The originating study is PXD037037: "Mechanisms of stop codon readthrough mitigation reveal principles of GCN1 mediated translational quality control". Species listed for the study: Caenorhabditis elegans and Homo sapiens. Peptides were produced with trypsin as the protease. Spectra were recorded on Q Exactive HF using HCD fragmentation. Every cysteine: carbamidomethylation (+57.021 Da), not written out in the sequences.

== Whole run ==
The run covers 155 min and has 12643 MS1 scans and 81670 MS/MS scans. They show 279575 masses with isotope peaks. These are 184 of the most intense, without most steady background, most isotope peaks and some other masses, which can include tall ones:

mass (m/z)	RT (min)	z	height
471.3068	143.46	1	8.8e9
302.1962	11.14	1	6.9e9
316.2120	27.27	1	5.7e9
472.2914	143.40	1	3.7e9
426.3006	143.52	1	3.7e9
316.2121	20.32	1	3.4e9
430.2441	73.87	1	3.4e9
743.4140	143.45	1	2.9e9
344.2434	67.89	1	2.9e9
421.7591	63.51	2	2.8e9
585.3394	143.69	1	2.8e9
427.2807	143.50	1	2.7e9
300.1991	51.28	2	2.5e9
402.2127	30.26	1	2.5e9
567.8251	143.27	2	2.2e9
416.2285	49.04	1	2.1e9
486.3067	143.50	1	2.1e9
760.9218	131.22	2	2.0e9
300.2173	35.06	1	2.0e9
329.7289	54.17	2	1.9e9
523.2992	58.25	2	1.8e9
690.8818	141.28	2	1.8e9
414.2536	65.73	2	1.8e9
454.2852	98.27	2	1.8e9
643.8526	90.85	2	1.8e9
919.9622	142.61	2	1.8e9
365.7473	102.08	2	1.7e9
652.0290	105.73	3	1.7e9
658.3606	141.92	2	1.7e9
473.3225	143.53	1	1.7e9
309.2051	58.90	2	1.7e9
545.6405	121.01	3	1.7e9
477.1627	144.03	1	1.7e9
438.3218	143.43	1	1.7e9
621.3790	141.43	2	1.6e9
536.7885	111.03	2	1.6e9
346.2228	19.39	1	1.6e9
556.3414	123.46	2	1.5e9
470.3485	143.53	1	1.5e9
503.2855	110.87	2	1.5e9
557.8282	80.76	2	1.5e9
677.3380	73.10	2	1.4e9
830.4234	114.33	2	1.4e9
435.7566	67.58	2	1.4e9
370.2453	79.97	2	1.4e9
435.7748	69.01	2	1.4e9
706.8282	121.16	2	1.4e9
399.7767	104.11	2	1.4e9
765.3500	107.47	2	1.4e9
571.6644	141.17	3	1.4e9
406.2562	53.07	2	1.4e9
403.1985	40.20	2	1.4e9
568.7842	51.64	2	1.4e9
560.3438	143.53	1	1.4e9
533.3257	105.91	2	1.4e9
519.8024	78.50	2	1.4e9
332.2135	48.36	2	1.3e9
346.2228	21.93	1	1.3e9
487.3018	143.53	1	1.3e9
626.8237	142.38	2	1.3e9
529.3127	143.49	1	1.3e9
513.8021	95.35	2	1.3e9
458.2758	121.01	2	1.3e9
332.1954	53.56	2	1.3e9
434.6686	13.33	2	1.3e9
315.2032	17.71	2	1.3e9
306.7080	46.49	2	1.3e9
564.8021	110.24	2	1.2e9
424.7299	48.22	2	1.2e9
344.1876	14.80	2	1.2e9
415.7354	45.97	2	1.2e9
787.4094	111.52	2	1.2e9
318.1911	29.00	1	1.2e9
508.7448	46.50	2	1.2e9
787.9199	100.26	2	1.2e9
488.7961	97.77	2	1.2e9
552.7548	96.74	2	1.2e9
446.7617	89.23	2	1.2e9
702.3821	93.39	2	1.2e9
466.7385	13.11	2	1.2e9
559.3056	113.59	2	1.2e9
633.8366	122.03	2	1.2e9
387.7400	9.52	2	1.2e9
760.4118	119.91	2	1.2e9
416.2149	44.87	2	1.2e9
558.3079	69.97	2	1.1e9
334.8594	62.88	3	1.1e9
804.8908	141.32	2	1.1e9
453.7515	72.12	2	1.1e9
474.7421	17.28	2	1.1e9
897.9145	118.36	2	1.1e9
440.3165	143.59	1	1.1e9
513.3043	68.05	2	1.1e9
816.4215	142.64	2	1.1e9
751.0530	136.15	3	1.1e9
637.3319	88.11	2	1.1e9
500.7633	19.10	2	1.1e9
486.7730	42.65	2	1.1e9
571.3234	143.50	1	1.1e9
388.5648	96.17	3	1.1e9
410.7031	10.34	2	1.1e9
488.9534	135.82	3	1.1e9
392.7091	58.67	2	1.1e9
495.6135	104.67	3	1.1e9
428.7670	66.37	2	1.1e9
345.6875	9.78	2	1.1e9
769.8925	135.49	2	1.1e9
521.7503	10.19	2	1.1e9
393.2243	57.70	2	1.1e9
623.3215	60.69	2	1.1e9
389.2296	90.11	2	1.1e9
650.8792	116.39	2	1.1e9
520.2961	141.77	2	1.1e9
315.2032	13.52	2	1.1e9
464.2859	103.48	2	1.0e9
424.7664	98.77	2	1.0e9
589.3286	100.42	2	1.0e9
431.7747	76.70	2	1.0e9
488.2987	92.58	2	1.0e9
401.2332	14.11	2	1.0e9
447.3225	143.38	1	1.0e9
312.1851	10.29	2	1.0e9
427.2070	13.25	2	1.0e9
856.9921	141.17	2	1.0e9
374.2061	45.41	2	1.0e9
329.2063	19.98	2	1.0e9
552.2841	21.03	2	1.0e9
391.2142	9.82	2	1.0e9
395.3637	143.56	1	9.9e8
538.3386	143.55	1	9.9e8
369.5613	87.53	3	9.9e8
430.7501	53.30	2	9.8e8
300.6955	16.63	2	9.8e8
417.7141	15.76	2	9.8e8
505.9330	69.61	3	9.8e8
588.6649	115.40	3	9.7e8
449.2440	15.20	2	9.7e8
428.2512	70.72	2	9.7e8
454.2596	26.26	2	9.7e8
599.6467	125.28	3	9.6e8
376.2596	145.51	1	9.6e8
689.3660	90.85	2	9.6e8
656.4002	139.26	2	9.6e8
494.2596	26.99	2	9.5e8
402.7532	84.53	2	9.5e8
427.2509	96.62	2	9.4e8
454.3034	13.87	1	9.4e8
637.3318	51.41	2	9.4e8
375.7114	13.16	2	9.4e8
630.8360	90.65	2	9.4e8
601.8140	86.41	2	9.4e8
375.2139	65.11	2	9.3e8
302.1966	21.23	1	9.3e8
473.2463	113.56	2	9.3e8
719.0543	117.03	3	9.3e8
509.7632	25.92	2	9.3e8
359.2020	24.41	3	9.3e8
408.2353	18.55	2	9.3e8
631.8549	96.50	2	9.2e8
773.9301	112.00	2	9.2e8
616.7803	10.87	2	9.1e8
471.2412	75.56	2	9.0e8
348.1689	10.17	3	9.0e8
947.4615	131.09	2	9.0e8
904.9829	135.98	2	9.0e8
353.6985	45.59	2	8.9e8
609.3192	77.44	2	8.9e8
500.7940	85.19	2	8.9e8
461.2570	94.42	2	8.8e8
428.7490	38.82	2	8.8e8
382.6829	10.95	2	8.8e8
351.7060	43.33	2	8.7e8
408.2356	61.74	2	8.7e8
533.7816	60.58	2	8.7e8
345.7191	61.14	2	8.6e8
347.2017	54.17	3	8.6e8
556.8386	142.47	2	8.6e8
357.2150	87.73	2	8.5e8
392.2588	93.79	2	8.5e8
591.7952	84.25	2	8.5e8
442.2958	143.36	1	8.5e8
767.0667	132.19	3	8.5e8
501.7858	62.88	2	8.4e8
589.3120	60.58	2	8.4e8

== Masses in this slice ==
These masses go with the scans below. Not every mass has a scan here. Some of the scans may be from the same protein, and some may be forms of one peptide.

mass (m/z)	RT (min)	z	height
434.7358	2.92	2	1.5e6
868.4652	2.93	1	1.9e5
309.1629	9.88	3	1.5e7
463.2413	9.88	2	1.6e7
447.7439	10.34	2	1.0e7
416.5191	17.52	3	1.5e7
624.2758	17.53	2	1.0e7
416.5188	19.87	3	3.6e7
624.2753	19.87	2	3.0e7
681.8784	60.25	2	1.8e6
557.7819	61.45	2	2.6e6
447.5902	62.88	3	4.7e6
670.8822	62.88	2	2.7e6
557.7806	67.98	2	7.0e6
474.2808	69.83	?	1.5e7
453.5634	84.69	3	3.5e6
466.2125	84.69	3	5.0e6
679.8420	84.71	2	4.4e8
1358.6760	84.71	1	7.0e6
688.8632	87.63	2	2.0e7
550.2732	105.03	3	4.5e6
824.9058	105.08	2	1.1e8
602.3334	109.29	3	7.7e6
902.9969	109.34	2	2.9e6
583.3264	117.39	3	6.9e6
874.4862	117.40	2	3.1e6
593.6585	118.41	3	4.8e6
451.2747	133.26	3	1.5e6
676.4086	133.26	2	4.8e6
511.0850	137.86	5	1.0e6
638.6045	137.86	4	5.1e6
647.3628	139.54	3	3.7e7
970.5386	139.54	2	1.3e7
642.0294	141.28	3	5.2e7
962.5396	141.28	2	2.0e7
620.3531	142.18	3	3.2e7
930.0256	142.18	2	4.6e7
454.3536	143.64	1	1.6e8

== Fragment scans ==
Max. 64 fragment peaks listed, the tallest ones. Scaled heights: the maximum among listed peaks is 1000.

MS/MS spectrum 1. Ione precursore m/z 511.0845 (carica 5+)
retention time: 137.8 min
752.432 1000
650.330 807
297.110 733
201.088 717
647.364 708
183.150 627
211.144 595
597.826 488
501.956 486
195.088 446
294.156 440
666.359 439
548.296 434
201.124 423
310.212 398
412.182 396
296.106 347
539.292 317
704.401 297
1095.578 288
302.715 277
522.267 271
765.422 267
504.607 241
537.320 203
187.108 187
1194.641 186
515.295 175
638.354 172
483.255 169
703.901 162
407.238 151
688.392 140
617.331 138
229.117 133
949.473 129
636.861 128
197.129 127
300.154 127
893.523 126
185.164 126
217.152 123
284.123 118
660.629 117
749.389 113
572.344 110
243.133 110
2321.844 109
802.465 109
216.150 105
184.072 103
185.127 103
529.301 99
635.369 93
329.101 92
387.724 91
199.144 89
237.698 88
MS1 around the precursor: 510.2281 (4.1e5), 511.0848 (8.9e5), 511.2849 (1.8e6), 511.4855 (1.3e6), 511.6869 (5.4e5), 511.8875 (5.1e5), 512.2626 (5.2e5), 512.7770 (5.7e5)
Fragment annotation:
y4	537.320
y5 +E	666.359
y6 +V	765.422
y7 +K	893.523
y9 +SD	1095.578
y9++	548.296
y10 +V	1194.641
y10++	597.826
y11++ +V	647.364
y12++ +L	703.901
y13++ +P	752.432
y13+++	501.956
b2 +GH	195.088
b3 +V	294.156
b4 +I	407.238
b5 +D	522.267
b6 +Q	650.330
b7 +V	749.389
b9 +AE	949.473
y9-H2O++	539.292
y11-H2O++	638.354
int(PL-CO)	183.150
int(VS)	187.108
int(VP)	197.129
int(VV)	199.144
int(AE)	201.088
int(ID-CO)	201.124
int(PL)	211.144
int(ID)	229.117
int(VAE)	300.154
int(VPL)	310.212
Candidate: GHVIDQVAEVPLVVSDKVESFRK 99%

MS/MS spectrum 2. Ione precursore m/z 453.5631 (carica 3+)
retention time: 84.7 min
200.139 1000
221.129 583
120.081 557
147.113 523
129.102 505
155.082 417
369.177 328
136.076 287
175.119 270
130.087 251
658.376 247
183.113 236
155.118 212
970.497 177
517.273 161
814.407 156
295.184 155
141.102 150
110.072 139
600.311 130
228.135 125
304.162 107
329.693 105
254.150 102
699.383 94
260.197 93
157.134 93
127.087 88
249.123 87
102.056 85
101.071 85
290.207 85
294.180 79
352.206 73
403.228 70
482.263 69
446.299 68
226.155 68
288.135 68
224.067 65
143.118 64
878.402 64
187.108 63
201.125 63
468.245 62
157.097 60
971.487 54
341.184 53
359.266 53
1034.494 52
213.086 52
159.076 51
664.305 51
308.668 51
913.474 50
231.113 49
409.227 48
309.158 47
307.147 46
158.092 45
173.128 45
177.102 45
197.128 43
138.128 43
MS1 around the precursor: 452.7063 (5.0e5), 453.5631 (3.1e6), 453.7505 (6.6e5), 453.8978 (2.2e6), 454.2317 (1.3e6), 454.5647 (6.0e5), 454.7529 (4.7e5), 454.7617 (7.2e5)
Fragment annotation:
y1 +R	175.119
y2 +E	304.162
y3 +V	403.228
y4 +N	517.273
y5 +M[Oxidation]	664.305
y7 +DV	878.402
y9 +GV	1034.494
b2 +NI	228.135
y1-NH3	158.092
y5-CH4SO	600.311
y6-CH4SO	699.383
y7-CH4SO	814.407
y8-CH4SO	913.474
y9-CH4SO	970.497
a2	200.139
int(PGV)	254.150
int(PGVD)	369.177
int(PGVDV)	468.245
immonium E	102.056
Candidate: NIPGVDVM[Oxidation]NVER 99%

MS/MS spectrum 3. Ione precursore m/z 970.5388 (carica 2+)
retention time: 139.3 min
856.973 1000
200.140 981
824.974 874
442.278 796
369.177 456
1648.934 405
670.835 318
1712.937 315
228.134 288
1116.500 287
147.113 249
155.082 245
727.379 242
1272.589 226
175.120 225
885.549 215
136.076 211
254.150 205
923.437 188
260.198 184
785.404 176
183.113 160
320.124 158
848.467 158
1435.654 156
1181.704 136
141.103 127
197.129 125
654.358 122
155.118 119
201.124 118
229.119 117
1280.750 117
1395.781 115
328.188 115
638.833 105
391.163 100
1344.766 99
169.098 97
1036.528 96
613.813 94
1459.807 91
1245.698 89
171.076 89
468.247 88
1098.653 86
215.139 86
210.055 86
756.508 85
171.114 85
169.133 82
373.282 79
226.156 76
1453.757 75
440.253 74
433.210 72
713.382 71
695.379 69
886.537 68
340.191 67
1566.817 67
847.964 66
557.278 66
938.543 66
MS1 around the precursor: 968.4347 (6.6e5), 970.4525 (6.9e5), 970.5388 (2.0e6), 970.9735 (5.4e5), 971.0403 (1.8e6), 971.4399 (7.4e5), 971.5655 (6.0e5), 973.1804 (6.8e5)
Against scan 2, this peptide measures about 581.40 Da heavier. Recurring here: scan 2's b2. Shifted by that mass: that scan's y1 to 756.508 (y6 here), y2 to 885.549 (y7 here), y4 to 1098.653 (y9 here), y5 to 1245.698 (y10 here), y7 to 1459.807 (y12 here).
Fragment annotation:
y1 +K	147.113
y2 +L	260.198
y3 +L	373.282
y6 +RLN	756.508
y7 +E	885.549
y9 +NV	1098.653
y10 +M[Oxidation]	1245.698
y11 +V	1344.766
y12 +D	1459.807
y15 +PGV	1712.937
y15++	856.973
b2 +NI	228.134
b7	695.379
b12++	670.835
b13 +L	1453.757
b13++	727.379
y10-CH4SO	1181.704
y15-CH4SO	1648.934
y15-CH4SO++	824.974
y15-H2O++	847.964
y15-NH3++	848.467
a2	200.140
prec-CH4SO++	938.543
int(PGV)	254.150
int(PGVD)	369.177
int(PGVDV)	468.247
Candidate: NIPGVDVM[Oxidation]NVERLNLLK 99%

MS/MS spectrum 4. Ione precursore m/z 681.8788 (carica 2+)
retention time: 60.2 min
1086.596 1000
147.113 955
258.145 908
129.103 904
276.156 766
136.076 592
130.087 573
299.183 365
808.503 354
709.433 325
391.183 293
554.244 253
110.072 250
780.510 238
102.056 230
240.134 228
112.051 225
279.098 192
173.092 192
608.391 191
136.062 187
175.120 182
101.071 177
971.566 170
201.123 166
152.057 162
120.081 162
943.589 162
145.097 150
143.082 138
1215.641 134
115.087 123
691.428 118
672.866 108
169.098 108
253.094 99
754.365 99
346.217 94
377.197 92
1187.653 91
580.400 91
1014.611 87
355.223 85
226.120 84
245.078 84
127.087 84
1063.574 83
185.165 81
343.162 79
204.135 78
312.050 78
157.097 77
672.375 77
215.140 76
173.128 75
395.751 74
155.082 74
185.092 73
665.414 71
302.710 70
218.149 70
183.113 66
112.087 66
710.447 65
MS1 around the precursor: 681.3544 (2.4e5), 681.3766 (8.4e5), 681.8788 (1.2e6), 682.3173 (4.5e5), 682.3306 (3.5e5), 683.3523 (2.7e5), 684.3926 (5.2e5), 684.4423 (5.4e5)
Fragment annotation:
y1 +K	147.113
y2 +E	276.156
y3 +D	391.183
y4 +Y	554.244
y6 +TV	754.365
y9 +PLV	1063.574
b2 +AA	143.082
b3 +R	299.183
b6 +PLV	608.391
b7 +T	709.433
b7++	355.223
b8 +V	808.503
b9 +Y	971.566
b10 +D	1086.596
b11 +E	1215.641
y1-H2O	129.103
y1-NH3	130.087
y2-H2O	258.145
b7-H2O	691.428
b7-H2O++	346.217
b8-H2O++	395.751
a2	115.087
a8	780.510
prec-H2O++	672.375
prec-NH3++	672.866
int(VT-CO)	173.128
int(VT-H2O)	183.113
int(VT)	201.123
int(DE)	245.078
int(YD)	279.098
immonium E	102.056
immonium R-NH3	112.087
immonium Y	136.076
Candidate: AARPLVTVYDEK via the M+1 peak 99%

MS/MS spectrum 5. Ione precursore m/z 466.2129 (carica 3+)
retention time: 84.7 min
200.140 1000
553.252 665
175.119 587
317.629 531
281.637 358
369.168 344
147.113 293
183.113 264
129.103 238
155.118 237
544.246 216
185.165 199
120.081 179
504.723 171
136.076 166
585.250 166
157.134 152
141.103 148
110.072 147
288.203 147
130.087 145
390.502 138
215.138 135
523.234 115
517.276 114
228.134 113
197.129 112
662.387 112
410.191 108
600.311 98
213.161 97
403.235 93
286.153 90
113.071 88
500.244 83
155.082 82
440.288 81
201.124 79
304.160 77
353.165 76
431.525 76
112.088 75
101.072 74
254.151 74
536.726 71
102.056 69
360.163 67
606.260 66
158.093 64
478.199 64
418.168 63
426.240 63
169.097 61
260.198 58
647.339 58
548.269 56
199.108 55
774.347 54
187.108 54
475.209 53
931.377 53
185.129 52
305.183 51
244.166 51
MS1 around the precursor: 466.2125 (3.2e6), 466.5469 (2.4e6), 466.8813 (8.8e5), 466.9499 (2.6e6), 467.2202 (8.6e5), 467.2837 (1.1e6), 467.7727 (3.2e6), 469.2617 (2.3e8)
Against scan 2, this peptide measures about 37.95 Da heavier. The peaks in common include scan 2's b2, y1, y2, y3 and y4.
Fragment annotation:
y1 +R	175.119
y2 +E	304.160
y3 +V	403.235
y4 +N	517.276
y9++	536.726
y10++ +P	585.250
y10+++	390.502
b2 +NI	228.134
y1-NH3	158.093
y2-H2O	286.153
y4-NH3	500.244
y5-CH4SO	600.311
y9-CH4SO++	504.723
y10-CH4SO++	553.252
a2	200.140
int(PGV)	254.151
immonium E	102.056
immonium R-NH3	112.088
Candidate: NIPGVDVM[Oxidation]NVER and a calcium ion in place of two protons (+37.947 Da), position not fixed by the fragments 65%; else NIP[Oxidation]GVDVMNVER + a calcium ion in place of two protons (+37.947 Da) (site open) 25%
Too few site-determining ions to place the modification firmly.

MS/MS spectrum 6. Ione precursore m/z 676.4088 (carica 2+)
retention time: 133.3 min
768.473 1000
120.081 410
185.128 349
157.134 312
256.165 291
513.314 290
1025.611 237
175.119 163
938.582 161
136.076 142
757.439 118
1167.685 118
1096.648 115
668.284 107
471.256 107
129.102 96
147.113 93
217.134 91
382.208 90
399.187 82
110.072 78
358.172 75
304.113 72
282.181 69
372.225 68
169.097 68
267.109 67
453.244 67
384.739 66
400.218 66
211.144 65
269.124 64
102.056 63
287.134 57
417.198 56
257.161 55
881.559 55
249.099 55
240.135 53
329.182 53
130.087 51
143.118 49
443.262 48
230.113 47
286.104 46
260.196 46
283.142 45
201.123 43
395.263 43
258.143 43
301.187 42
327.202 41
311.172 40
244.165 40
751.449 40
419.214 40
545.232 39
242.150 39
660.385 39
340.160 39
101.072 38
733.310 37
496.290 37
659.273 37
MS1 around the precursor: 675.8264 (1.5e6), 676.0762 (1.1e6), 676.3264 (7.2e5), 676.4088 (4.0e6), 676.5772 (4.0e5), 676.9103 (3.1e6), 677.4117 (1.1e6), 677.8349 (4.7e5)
Fragment annotation:
y1 +R	175.119
y7	768.473
y7++	384.739
y8 +I	881.559
y9 +G	938.582
y10 +S	1025.611
y10++	513.314
y11 +A	1096.648
y12 +A	1167.685
b2 +AI	185.128
b3 +A	256.165
b4 +A	327.202
b6 +SG	471.256
y7-NH3	751.449
b6-H2O	453.244
a2	157.134
a6	443.262
int(PA)	169.097
int(IP)	211.144
int(AAS)	230.113
int(SGI-H2O)	240.135
int(LQ)	242.150
int(SGI)	258.143
int(IPA)	282.181
int(AASG)	287.134
int(ASGI)	329.182
int(IPAL)	395.263
immonium Q	101.072
Candidate: AIAASGIPALLQAR 99%

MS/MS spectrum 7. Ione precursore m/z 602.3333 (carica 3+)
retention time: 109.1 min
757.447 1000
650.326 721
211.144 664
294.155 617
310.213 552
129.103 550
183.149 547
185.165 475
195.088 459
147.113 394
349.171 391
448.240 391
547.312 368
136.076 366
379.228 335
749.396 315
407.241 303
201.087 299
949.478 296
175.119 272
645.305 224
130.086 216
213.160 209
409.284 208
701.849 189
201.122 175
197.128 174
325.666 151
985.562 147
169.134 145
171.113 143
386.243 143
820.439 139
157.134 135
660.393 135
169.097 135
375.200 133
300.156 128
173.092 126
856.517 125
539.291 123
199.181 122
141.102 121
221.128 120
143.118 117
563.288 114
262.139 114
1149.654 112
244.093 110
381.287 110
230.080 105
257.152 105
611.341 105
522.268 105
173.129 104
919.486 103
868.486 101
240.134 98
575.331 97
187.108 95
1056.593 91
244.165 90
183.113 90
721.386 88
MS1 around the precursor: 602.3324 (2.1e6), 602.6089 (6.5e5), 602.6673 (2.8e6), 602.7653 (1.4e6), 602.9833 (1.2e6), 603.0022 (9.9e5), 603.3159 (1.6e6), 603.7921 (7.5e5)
Relative to scan 1, the neutral mass is about 746.41 Da lighter. Recurring here: scan 1's b2, b3, b4, b5, b6, b7 and b9. Shifted by that mass, divided by the ion's charge: that scan's y7 to 147.113 (y1 here), y9 to 349.171 (y3 here), y10 to 448.240 (y4 here), y13++ to 379.228 (y7++ here).
Fragment annotation:
y1 +K	147.113
y2 +D	262.139
y3 +S	349.171
y4 +V	448.240
y5 +V	547.312
y6 +L	660.393
y7 +P	757.447
y7++	379.228
y8 +V	856.517
y9 +E	985.562
y10 +A	1056.593
b2 +GH	195.088
b3 +V	294.155
b4 +I	407.241
b5 +D	522.268
b6 +Q	650.326
b6++	325.666
b7 +V	749.396
b7++	375.200
b8 +A	820.439
b9 +E	949.478
y1-H2O	129.103
y1-NH3	130.086
int(VA-CO)	143.118
int(VS-H2O)	169.097
int(VP-CO)	169.134
int(VA)	171.113
int(AE-CO)	173.092
int(PL-CO)	183.149
int(VI-CO)	185.165
int(VS)	187.108
int(VP)	197.128
int(AE)	201.087
int(PL)	211.144
int(VI)	213.160
int(DQ)	244.093
int(VAE)	300.156
int(VPL)	310.213
int(VPLV)	409.284
int(PLVVSD)	611.341
Candidate: GHVIDQVAEVPLVVSDK 99%

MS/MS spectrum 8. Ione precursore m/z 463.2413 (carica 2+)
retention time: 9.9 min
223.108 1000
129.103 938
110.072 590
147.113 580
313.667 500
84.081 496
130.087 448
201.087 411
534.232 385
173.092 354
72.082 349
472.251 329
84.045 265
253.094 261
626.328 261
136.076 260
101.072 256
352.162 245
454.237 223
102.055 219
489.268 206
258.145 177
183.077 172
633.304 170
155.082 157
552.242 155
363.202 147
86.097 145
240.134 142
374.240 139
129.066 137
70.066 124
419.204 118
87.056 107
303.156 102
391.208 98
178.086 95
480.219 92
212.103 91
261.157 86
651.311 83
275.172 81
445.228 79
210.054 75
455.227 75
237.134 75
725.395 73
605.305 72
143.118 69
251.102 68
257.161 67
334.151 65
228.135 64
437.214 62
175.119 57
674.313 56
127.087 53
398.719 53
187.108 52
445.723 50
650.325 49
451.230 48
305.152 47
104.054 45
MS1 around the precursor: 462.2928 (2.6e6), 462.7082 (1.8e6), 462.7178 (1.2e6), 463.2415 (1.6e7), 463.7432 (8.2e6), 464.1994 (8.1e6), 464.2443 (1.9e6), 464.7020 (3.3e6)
Fragment annotation:
y1 +K	147.113
y2 +Q	275.172
y3 +V	374.240
y4 +D	489.268
y5 +H	626.328
y5++	313.667
y6 +V	725.395
y6++	363.202
y7++ +A	398.719
b2 +EA	201.087
b4 +VH	437.214
b5 +D	552.242
b6 +V	651.311
y1-H2O	129.103
y1-NH3	130.087
y2-H2O	257.161
y2-NH3	258.145
y5-NH3++	305.152
b2-H2O	183.077
b4-H2O	419.204
b5-H2O	534.232
b6-H2O	633.304
a1	102.055
a2	173.092
prec-H2O++	454.237
int(VQ)	228.135
int(VH)	237.134
int(HD)	253.094
int(VHD)	352.162
int(VHDV)	451.230
int(HDVQ)	480.219
immonium V	72.082
immonium E-H2O	84.045
immonium K-NH3	84.081
immonium Q	101.072
immonium H	110.072
Candidate: EAVHDVQK 99%

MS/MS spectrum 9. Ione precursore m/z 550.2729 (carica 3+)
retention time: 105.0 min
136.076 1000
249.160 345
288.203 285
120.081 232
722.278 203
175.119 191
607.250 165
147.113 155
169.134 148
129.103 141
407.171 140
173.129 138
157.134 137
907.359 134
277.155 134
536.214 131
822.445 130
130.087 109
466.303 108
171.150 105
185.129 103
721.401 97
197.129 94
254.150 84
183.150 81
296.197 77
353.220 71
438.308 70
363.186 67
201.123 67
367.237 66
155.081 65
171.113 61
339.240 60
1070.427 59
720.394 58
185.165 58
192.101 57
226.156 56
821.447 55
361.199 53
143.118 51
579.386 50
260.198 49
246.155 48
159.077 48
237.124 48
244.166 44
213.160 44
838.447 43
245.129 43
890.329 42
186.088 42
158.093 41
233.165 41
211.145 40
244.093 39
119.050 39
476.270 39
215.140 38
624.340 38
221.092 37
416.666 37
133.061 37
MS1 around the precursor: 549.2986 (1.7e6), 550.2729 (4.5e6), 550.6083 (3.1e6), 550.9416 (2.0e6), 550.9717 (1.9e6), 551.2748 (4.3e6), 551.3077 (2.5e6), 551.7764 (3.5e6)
Fragment annotation: nothing assigned
Candidate: none found

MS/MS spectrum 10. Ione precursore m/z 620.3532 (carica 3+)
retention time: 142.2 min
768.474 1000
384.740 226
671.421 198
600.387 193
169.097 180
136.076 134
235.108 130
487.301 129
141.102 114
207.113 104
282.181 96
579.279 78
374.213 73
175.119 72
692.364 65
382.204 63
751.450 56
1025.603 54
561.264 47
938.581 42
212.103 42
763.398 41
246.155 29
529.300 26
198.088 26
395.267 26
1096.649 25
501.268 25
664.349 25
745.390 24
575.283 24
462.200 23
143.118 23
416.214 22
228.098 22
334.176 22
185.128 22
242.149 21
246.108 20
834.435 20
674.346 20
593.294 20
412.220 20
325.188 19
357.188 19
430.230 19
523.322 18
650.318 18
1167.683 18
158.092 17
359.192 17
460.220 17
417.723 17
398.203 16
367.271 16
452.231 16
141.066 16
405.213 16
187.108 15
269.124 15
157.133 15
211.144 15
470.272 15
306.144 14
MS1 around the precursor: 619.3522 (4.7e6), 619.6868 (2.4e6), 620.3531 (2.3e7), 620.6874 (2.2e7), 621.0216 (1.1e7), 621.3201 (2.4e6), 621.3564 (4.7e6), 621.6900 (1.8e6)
Compared with scan 6, this peptide measures about 507.23 Da heavier. Recurring here: scan 6's y1, y7, y7++, y9, y10, y11 and y12. Moved by the same mass: scan 6's b2 to 692.364 (b7 here), b3 to 763.398 (b8 here), b4 to 834.435 (b9 here).
Fragment annotation:
y1 +R	175.119
y2 +A	246.155
y3 +Q	374.213
y4 +L	487.301
y5 +L	600.387
y6 +A	671.421
y7 +P	768.474
y7++	384.740
y9 +GI	938.581
y10 +S	1025.603
y11 +A	1096.649
y12 +A	1167.683
b2 +YA	235.108
b3 +V	334.176
b6 +SSA	579.279
b7 +I	692.364
b8 +A	763.398
b9 +A	834.435
y1-NH3	158.092
y3-NH3	357.188
y4-NH3	470.272
y7-NH3	751.450
b6-H2O	561.264
b7-H2O	674.346
b8-H2O	745.390
a2	207.113
int(PA-CO)	141.102
int(AI-CO)	157.133
int(PA)	169.097
int(AI)	185.128
int(VS)	187.108
int(IP)	211.144
int(SSA-H2O)	228.098
int(LQ)	242.149
int(SSA)	246.108
int(IPA)	282.181
int(SSAI)	359.192
int(IPAL)	395.267
int(PALLQ)	523.322
immonium Y	136.076
Candidate: YAVSSAIAASGIPALLQAR 99%

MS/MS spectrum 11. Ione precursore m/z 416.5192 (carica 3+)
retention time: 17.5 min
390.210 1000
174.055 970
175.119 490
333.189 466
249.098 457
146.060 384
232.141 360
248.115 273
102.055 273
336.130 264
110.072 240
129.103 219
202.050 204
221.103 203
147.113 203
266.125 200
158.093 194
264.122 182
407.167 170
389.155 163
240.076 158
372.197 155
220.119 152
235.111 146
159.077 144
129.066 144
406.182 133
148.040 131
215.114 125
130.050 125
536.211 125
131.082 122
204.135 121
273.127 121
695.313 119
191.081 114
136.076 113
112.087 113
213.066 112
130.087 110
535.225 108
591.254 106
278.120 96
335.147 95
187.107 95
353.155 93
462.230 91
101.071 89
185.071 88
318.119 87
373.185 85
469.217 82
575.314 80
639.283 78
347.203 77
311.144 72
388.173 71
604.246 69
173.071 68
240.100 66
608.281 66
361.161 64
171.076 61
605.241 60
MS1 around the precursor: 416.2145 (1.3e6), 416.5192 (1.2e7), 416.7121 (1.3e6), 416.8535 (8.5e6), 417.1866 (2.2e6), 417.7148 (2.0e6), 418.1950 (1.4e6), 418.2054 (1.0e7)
Fragment annotation:
y1 +R	175.119
y2 +G	232.141
y3 +T	333.189
y4 +G	390.210
y5 +W[Dioxidation]	608.281
y6 +S	695.313
b2 +QH	266.125
b3 +S	353.155
y1-NH3	158.093
y2-NH3	215.114
y4-H2O	372.197
y4-NH3	373.185
y5-NH3	591.254
b2-H2O	248.115
b2-NH3	249.098
b3-H2O	335.147
b3-NH3	336.130
b4-H2O	406.182
b4-NH3	407.167
b5-H2O	535.225
b5-NH3	536.211
a1	101.071
int(SA-CO)	131.082
int(SA)	159.077
immonium E	102.055
immonium H	110.072
immonium R-NH3	112.087
Candidate: QHSAESW[Dioxidation]GTGR 90%

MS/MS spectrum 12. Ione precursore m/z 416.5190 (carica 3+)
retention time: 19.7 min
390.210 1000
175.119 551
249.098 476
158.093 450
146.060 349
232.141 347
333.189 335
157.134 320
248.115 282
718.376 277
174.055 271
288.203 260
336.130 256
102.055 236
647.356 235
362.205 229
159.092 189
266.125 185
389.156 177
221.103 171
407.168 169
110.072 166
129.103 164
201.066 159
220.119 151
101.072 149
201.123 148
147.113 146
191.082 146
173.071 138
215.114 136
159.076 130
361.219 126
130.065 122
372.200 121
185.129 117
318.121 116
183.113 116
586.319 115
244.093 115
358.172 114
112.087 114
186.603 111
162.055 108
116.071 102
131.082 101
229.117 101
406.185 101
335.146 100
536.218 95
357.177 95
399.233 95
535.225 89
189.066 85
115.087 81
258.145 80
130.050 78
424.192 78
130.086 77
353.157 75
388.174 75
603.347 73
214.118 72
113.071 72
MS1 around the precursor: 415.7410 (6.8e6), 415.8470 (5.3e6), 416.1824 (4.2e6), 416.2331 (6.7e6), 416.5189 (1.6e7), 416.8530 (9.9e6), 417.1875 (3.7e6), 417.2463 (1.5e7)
The same precursor as scan 11, but 2 min later. Shared peaks include that scan's b2, b3, y1, y2, y3 and y4.
Fragment annotation:
y1 +R	175.119
y2 +G	232.141
y3 +T	333.189
y4 +G	390.210
b2 +QH	266.125
b3 +S	353.157
b4 +A	424.192
y1-NH3	158.093
y2-NH3	215.114
y4-H2O	372.200
y4-H2O++	186.603
b2-H2O	248.115
b2-NH3	249.098
b3-H2O	335.146
b3-NH3	336.130
b4-H2O	406.185
b4-NH3	407.168
b5-H2O	535.225
a1	101.072
int(SA-CO)	131.082
int(SA)	159.076
immonium E	102.055
immonium H	110.072
immonium R-NH3	112.087
immonium W	159.092
Candidate: QHSAESW[Dioxidation]GTGR 90%

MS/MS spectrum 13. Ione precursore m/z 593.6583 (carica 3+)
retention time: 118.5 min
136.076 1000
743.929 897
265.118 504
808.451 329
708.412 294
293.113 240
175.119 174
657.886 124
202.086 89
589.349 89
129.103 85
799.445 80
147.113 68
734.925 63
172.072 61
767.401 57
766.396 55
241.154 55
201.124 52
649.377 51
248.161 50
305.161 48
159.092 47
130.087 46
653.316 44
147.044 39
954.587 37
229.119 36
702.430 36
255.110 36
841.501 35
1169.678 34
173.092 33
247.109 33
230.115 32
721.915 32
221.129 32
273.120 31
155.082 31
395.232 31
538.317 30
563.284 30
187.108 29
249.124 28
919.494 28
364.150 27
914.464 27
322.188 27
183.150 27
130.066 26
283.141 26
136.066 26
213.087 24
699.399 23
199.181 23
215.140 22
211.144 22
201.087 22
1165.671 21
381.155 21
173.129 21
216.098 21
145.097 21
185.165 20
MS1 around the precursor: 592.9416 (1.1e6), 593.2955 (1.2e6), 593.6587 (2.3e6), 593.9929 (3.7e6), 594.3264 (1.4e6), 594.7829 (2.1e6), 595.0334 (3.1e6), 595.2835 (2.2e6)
Fragment annotation:
y1 +R	175.119
y2 +F	322.188
y5 +PAV	589.349
y6 +L	702.430
y11++	657.886
y12++ +T	708.412
y13++ +A	743.929
y14++ +E	808.451
b2 +YE	293.113
b3 +A	364.150
y2-NH3	305.161
y7-NH3	841.501
y8-NH3	954.587
y10-NH3	1169.678
y11-NH3++	649.377
y12-H2O++	699.399
y13-H2O++	734.925
y14-H2O++	799.445
a2	265.118
int(AT-CO)	145.097
int(AT-H2O)	155.082
int(AT)	173.092
int(LP-CO)	183.150
int(EA)	201.087
int(LP)	211.144
int(QS)	216.098
int(TQ)	230.115
immonium Y	136.076
Candidate: YEATQSQIRLPAVFR 99%

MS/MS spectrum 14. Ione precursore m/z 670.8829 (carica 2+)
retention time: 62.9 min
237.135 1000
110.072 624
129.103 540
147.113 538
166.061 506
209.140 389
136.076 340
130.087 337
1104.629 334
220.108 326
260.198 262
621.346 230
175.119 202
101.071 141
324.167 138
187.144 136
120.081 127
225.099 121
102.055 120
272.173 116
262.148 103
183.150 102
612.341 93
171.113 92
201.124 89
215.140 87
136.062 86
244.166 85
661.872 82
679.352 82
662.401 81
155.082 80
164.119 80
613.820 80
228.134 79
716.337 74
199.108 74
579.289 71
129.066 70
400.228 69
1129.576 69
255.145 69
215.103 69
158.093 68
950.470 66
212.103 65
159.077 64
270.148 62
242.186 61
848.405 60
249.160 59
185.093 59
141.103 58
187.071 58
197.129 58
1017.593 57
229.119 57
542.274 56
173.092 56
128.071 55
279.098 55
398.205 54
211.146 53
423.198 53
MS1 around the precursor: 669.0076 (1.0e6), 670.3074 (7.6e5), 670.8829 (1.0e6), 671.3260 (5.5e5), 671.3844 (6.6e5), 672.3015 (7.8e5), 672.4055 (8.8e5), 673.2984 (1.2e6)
Fragment annotation:
y1 +K	147.113
y2 +L	260.198
y10	1017.593
y11 +S	1104.629
y12++ +H	621.346
b2 +VH	237.135
b3 +S	324.167
b7	679.352
y1-H2O	129.103
y1-NH3	130.087
y2-H2O	242.186
y12-H2O++	612.341
b10-H2O	950.470
a2	209.140
prec-H2O++	661.872
int(GA-CO)	101.071
int(GA)	129.066
int(IT-CO)	187.144
int(IT-H2O)	197.129
int(IT)	215.140
int(HS)	225.099
immonium H	110.072
Candidate: VHSNGAITSTILK 99%

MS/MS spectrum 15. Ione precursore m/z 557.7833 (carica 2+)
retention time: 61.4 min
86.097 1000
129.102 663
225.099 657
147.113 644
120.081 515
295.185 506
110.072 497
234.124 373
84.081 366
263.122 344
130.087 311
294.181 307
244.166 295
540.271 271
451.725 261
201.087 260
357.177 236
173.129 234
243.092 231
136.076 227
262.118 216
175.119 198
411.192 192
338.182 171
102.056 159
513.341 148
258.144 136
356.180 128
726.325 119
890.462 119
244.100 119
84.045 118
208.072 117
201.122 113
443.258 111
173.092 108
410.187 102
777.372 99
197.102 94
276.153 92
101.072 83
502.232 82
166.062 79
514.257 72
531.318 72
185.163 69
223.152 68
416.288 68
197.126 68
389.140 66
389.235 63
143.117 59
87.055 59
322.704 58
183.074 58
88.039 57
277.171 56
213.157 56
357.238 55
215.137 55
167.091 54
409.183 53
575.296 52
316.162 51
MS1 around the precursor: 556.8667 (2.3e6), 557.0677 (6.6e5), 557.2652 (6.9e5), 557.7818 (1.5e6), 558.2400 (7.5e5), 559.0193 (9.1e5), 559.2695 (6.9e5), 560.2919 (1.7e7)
Fragment annotation:
y1 +K	147.113
y2 +E	276.153
y3 +I	389.235
y5 +AD	575.296
y6 +W[Oxidation]	777.372
y7 +L	890.462
y8++ +H	514.257
b2 +SH	225.099
b3 +L	338.182
b6 +W[Oxidation]AD	726.325
y1-H2O	129.102
y1-NH3	130.087
y2-H2O	258.144
a2	197.102
int(LW[Oxidation]AD)	502.232
immonium E-H2O	84.045
immonium K-NH3	84.081
immonium L/I	86.097
immonium D	88.039
immonium E	102.056
immonium H	110.072
Candidate: SHLW[Oxidation]ADIEK 90%

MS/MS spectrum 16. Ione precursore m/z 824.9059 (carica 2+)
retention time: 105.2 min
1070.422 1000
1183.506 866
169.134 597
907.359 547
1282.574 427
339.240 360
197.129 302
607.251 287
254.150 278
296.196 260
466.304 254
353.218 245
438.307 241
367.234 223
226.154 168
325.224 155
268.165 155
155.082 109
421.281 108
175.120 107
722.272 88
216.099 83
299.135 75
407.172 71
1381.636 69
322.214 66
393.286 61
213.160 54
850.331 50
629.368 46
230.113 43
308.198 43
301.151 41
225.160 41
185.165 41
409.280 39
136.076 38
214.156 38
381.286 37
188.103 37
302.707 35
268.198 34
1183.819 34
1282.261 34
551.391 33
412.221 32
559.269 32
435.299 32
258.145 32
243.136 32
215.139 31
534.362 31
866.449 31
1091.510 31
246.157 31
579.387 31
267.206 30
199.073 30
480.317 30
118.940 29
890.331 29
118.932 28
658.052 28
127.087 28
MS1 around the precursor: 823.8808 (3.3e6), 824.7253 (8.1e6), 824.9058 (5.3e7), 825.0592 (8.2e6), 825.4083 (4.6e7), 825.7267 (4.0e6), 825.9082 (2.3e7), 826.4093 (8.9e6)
Fragment annotation: nothing assigned
Candidate: no peptide assigned

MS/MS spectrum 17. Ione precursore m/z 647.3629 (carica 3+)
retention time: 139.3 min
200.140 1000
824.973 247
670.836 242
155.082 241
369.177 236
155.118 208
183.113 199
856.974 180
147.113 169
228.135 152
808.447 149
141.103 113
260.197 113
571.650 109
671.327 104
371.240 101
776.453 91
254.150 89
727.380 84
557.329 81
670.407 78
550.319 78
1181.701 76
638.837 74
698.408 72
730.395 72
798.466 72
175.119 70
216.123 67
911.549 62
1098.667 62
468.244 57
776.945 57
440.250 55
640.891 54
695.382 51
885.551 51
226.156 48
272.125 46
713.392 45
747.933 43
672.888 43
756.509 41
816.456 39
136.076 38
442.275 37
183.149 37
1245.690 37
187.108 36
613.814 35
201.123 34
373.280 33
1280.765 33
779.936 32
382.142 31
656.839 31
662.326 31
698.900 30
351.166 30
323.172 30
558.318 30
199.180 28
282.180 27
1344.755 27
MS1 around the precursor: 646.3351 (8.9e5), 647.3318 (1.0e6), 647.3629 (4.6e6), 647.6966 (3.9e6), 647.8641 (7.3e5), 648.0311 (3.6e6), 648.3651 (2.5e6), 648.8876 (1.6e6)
Same neutral mass as scan 3, at another charge and at about the same time. The peaks in common include that scan's y2, y3, y6, y7, y9, y10, y11 and y15++.
Fragment annotation:
y1 +K	147.113
y2 +L	260.197
y3 +L	373.280
y6 +RLN	756.509
y7 +E	885.551
y9 +NV	1098.667
y10 +M[Oxidation]	1245.690
y11 +V	1344.755
y11++	672.888
y12++ +D	730.395
y13++ +V	779.936
y14++ +G	808.447
y15++ +P	856.974
y15+++	571.650
b2 +NI	228.135
b12++	670.836
b13++ +L	727.380
y10-CH4SO	1181.701
y11-CH4SO	1280.765
y11-CH4SO++	640.891
y13-CH4SO++	747.933
y14-CH4SO++	776.453
y15-CH4SO++	824.973
b12-NH3++	662.326
a2	200.140
int(PG)	155.082
int(PGV)	254.150
int(GVD)	272.125
int(PGVD)	369.177
int(PGVDV)	468.244
Candidate: NIPGVDVM[Oxidation]NVERLNLLK 99%

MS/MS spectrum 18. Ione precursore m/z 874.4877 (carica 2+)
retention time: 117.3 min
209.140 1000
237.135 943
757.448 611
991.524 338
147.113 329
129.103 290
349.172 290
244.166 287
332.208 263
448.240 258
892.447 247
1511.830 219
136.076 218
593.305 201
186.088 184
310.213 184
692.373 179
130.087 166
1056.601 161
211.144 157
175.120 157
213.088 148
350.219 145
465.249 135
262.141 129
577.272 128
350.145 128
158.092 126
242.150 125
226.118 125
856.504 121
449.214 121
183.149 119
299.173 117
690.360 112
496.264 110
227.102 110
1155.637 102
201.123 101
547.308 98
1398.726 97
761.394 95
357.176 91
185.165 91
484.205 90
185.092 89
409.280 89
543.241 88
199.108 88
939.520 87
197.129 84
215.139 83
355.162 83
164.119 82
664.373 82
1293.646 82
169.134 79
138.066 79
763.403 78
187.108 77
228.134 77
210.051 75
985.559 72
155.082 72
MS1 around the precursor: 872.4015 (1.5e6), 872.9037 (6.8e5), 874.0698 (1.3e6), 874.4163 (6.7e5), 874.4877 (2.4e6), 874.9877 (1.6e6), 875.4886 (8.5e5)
Against scan 7, the neutral mass is about 57.02 Da lighter. Shared peaks include scan 7's y2, y3, y4, y5, y7, y8, y9 and y10. Moved by the same mass: that scan's b3 to 237.135 (b2 here), b4 to 350.219 (b3 here), b5 to 465.249 (b4 here), b6 to 593.305 (b5 here), b7 to 692.373 (b6 here).
Fragment annotation:
y1 +K	147.113
y2 +D	262.141
y3 +S	349.172
y4 +V	448.240
y5 +V	547.308
y7 +PL	757.448
y8 +V	856.504
y9 +E	985.559
y10 +A	1056.601
y14	1511.830
b2 +HV	237.135
b3 +I	350.219
b4 +D	465.249
b5 +Q	593.305
b6 +V	692.373
b7 +A	763.403
b8 +E	892.447
b9 +V	991.524
b9++	496.264
y1-H2O	129.103
y1-NH3	130.087
b3-H2O	332.208
a2	209.140
a6	664.373
int(VP-CO)	169.134
int(PL-CO)	183.149
int(VS)	187.108
int(VP)	197.129
int(PL)	211.144
int(QV)	228.134
int(QVA)	299.173
int(VPL)	310.213
int(IDQ)	357.176
int(VPLV)	409.280
Candidate: HVIDQVAEVPLVVSDK 99%

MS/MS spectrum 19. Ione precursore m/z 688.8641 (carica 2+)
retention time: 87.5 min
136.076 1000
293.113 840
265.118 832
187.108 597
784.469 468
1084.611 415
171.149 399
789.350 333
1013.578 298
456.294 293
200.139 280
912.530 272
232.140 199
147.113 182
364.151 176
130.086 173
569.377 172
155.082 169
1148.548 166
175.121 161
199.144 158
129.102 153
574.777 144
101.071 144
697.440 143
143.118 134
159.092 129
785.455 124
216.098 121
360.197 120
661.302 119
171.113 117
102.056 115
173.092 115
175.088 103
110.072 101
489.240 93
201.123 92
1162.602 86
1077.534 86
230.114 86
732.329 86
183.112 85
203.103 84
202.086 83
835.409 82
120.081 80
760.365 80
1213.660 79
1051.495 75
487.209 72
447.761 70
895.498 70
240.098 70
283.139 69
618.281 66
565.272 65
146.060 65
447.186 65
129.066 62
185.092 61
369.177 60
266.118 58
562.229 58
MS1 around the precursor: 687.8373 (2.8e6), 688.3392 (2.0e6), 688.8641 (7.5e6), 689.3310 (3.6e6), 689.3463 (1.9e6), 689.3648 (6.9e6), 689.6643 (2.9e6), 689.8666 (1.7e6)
Compared with scan 13, this peptide measures about 402.24 Da lighter. The peaks in common include that scan's b2 and b3. Shifted by that mass: that scan's y5 to 187.108 (y2 here).
Fragment annotation:
y2 +PA	187.108
y4 +RL	456.294
y5 +I	569.377
y6 +Q	697.440
y7 +S	784.469
y8 +Q	912.530
y9 +T	1013.578
y10 +A	1084.611
y11 +E	1213.660
b2 +YE	293.113
b3 +A	364.151
b9	1077.534
y8-NH3	895.498
y8-H2O++	447.761
b4-H2O	447.186
a2	265.118
int(AT-H2O)	155.082
int(AT)	173.092
int(QS)	216.098
int(TQ)	230.114
immonium Q	101.071
immonium E	102.056
immonium Y	136.076
Candidate: YEATQSQIRLPA 99%

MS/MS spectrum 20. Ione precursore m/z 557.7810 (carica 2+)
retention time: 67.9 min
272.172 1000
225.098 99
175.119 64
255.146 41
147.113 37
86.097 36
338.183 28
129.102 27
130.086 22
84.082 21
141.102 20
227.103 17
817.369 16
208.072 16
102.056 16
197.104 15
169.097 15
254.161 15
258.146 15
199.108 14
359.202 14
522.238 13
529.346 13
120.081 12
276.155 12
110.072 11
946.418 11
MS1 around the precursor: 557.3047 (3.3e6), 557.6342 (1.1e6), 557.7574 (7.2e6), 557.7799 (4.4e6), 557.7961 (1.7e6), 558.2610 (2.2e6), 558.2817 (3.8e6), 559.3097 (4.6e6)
The same precursor as scan 15, but 6 min later. Shared peaks include scan 15's b2, b3, y1 and y2.
Fragment annotation:
y1 +K	147.113
y2 +E	276.155
b2 +SH	225.098
b3 +L	338.183
y1-H2O	129.102
y1-NH3	130.086
y2-H2O	258.146
b4-H2O	522.238
a2	197.104
immonium K-NH3	84.082
immonium L/I	86.097
immonium E	102.056
immonium H	110.072
Candidate: SHLW[Oxidation]ADIEK 70%

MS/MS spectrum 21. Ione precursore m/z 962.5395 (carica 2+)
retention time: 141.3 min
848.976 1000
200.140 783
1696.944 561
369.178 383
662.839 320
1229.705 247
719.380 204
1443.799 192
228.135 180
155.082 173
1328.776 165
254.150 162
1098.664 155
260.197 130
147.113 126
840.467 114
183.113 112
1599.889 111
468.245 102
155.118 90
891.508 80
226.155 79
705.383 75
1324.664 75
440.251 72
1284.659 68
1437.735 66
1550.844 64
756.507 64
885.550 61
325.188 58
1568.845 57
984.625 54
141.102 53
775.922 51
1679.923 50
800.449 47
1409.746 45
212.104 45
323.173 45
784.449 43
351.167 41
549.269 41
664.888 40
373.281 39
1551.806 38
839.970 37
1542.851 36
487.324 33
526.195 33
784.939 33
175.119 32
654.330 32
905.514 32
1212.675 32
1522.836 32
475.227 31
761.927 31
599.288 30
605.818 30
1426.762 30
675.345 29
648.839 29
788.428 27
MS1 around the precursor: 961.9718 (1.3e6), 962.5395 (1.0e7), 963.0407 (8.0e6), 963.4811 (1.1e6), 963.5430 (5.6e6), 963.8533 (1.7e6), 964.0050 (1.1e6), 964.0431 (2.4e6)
Compared with scan 3, the neutral mass is about 16.00 Da lighter. Recurring here: scan 3's b2, y1, y2, y3, y6, y7 and y9. Moved by the same mass, divided by the ion's charge: scan 3's b12++ to 662.839, b13++ to 719.380, y10 to 1229.705, y11 to 1328.776, y12 to 1443.799.
Fragment annotation:
y1 +K	147.113
y2 +L	260.197
y3 +L	373.281
y4 +N	487.324
y6 +RL	756.507
y7 +E	885.550
y8 +V	984.625
y9 +N	1098.664
y10 +M	1229.705
y11 +V	1328.776
y11++	664.888
y12 +D	1443.799
y14 +GV	1599.889
y14++	800.449
y15 +P	1696.944
y15++	848.976
y16++ +I	905.514
b2 +NI	228.135
b3 +P	325.188
b12	1324.664
b12++	662.839
b13++ +L	719.380
b14 +N	1551.806
y10-NH3	1212.675
y12-NH3	1426.762
y15-NH3	1679.923
y15-H2O++	839.970
y15-NH3++	840.467
b12-NH3++	654.330
a2	200.140
int(PG)	155.082
int(PGV)	254.150
int(PGVD)	369.178
int(PGVDV)	468.245
int(PGVDVM)	599.288
Candidate: NIPGVDVMNVERLNLLK 99%

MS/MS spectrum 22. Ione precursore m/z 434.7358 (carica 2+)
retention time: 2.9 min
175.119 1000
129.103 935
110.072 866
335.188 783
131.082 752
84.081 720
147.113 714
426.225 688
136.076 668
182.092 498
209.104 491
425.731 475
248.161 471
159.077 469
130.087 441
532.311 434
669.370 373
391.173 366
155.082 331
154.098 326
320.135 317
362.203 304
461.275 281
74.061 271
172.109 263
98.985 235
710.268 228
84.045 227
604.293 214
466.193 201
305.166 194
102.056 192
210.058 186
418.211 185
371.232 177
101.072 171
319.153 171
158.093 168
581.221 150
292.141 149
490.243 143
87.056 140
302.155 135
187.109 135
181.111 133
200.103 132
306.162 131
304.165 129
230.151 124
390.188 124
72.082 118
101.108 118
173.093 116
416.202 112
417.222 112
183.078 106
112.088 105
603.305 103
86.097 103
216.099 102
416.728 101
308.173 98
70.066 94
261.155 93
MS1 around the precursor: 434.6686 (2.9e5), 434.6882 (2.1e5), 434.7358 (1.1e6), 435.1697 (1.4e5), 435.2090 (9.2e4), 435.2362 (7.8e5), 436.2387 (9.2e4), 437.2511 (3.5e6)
Fragment annotation:
y1 +K	147.113
y2 +T	248.161
y3 +N	362.203
y4 +V	461.275
y5 +A	532.311
y6 +H	669.370
y6++	335.188
b2 +QA	200.103
y1-H2O	129.103
y1-NH3	130.087
y2-H2O	230.151
b2-H2O	182.092
b2-NH3	183.078
b3-H2O	319.153
b3-NH3	320.135
b4-H2O	390.188
b4-NH3	391.173
b5-NH3	490.243
b6-H2O	603.305
b6-H2O++	302.155
a1	101.072
a2	172.109
prec-H2O++	425.731
prec-NH3++	426.225
int(AH)	209.104
int(NT)	216.099
int(HAV)	308.173
immonium V	72.082
immonium T	74.061
immonium Q-NH3	84.045
immonium K-NH3	84.081
immonium N	87.056
immonium K	101.108
immonium H	110.072
Candidate: QAHAVNTK 99%

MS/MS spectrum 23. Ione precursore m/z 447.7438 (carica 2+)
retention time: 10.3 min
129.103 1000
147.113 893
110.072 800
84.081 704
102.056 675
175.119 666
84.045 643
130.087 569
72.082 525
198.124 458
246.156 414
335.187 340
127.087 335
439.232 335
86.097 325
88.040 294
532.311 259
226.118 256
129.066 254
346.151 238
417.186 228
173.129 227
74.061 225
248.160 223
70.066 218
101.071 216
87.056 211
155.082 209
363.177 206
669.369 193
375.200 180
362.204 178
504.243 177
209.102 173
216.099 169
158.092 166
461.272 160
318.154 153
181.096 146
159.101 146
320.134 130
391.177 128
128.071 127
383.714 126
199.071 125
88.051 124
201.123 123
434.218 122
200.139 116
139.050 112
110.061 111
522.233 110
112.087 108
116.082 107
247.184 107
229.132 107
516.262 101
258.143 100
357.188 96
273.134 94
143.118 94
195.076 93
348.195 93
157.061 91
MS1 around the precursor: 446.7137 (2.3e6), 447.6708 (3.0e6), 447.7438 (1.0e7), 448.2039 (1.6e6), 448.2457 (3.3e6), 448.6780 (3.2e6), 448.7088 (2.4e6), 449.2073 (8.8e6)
Against scan 22, the neutral mass is about 26.02 Da heavier. The peaks in common include scan 22's y1, y2, y3, y4, y5, y6 and y6++. Shifted by that mass: scan 22's b2 to 226.118.
Fragment annotation:
y1 +K	147.113
y2 +T	248.160
y3 +N	362.204
y4 +V	461.272
y5 +A	532.311
y6 +H	669.369
y6++	335.187
b1 +[Delta:H(2)C(2)]-Q	155.082
b2 +A	226.118
b3 +H	363.177
b4 +A	434.218
y1-H2O	129.103
y1-NH3	130.087
b3-NH3	346.151
b4-NH3	417.186
b5-NH3	516.262
b5-H2O++	258.143
a1	127.087
a2	198.124
prec-NH3++	439.232
int(AH)	209.102
int(NT)	216.099
immonium V	72.082
immonium T	74.061
immonium Q-NH3	84.045
immonium K-NH3	84.081
immonium N	87.056
immonium Q	101.071
immonium H	110.072
Candidate: [Delta:H(2)C(2)]-QAHAVNTK 70%

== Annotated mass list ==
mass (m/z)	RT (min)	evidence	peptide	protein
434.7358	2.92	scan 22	QAHAVNTK	rpl-4
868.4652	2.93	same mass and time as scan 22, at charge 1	QAHAVNTK	rpl-4
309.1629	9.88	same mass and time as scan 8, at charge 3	EAVHDVQK	tfg-1
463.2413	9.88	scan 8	EAVHDVQK	tfg-1
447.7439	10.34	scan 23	[Delta:H(2)C(2)]-QAHAVNTK (uncertain)	rpl-4, if the peptide is right
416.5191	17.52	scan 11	QHSAESW[Dioxidation]GTGR	rpl-4
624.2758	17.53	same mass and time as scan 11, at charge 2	QHSAESW[Dioxidation]GTGR	rpl-4
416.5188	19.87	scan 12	QHSAESW[Dioxidation]GTGR	rpl-4
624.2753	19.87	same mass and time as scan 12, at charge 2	QHSAESW[Dioxidation]GTGR	rpl-4
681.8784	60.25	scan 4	AARPLVTVYDEK via the M+1 peak	rpl-4
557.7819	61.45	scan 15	SHLW[Oxidation]ADIEK	rpl-4
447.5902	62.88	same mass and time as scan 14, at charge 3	VHSNGAITSTILK	tfg-1
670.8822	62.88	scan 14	VHSNGAITSTILK	tfg-1
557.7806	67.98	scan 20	SHLW[Oxidation]ADIEK (uncertain)	rpl-4, if the peptide is right
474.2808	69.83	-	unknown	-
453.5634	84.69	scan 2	NIPGVDVM[Oxidation]NVER	rpl-4
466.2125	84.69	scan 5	NIPGVDVM[Oxidation]NVER plus a calcium ion in place of two protons (+37.947 Da), site not determined (site uncertain)	rpl-4
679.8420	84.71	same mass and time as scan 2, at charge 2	NIPGVDVM[Oxidation]NVER	rpl-4
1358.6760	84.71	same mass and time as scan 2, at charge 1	NIPGVDVM[Oxidation]NVER	rpl-4
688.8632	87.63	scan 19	YEATQSQIRLPA	rpl-4
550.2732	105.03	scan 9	unknown	-
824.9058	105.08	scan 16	unknown	-
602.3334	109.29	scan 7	GHVIDQVAEVPLVVSDK	rpl-4
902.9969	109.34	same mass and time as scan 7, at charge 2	GHVIDQVAEVPLVVSDK	rpl-4
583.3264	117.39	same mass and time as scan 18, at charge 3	HVIDQVAEVPLVVSDK	rpl-4
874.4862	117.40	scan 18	HVIDQVAEVPLVVSDK	rpl-4
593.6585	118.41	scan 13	YEATQSQIRLPAVFR	rpl-4
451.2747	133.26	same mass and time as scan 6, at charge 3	AIAASGIPALLQAR	rpl-4
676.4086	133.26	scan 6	AIAASGIPALLQAR	rpl-4
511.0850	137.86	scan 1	GHVIDQVAEVPLVVSDKVESFRK	rpl-4
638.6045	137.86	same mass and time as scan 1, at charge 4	GHVIDQVAEVPLVVSDKVESFRK	rpl-4
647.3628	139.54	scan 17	NIPGVDVM[Oxidation]NVERLNLLK	rpl-4
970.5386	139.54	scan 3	NIPGVDVM[Oxidation]NVERLNLLK	rpl-4
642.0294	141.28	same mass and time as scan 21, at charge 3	NIPGVDVMNVERLNLLK	rpl-4
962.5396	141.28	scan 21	NIPGVDVMNVERLNLLK	rpl-4
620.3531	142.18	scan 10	YAVSSAIAASGIPALLQAR	rpl-4
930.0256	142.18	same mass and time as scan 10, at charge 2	YAVSSAIAASGIPALLQAR	rpl-4
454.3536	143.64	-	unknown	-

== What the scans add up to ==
- Scans 1, 2, 3, 4, 5, 6, 7, 10, 11, 12, 13, 15, 17, 18, 19, 21 and 22: 13 peptides of Large ribosomal subunit protein uL4 (rpl-4, O02056). These scans cover residues 2-28, 49-56, 60-70, 121-162, 173-181 and 222-238 of its 345 residues. Scans 20 and 23 may belong here too.
- Scans 8 and 14: 2 peptides of Protein tfg-1 (tfg-1, Q9U1W1). These scans cover residues 2-14 and 96-103 of its 486 residues.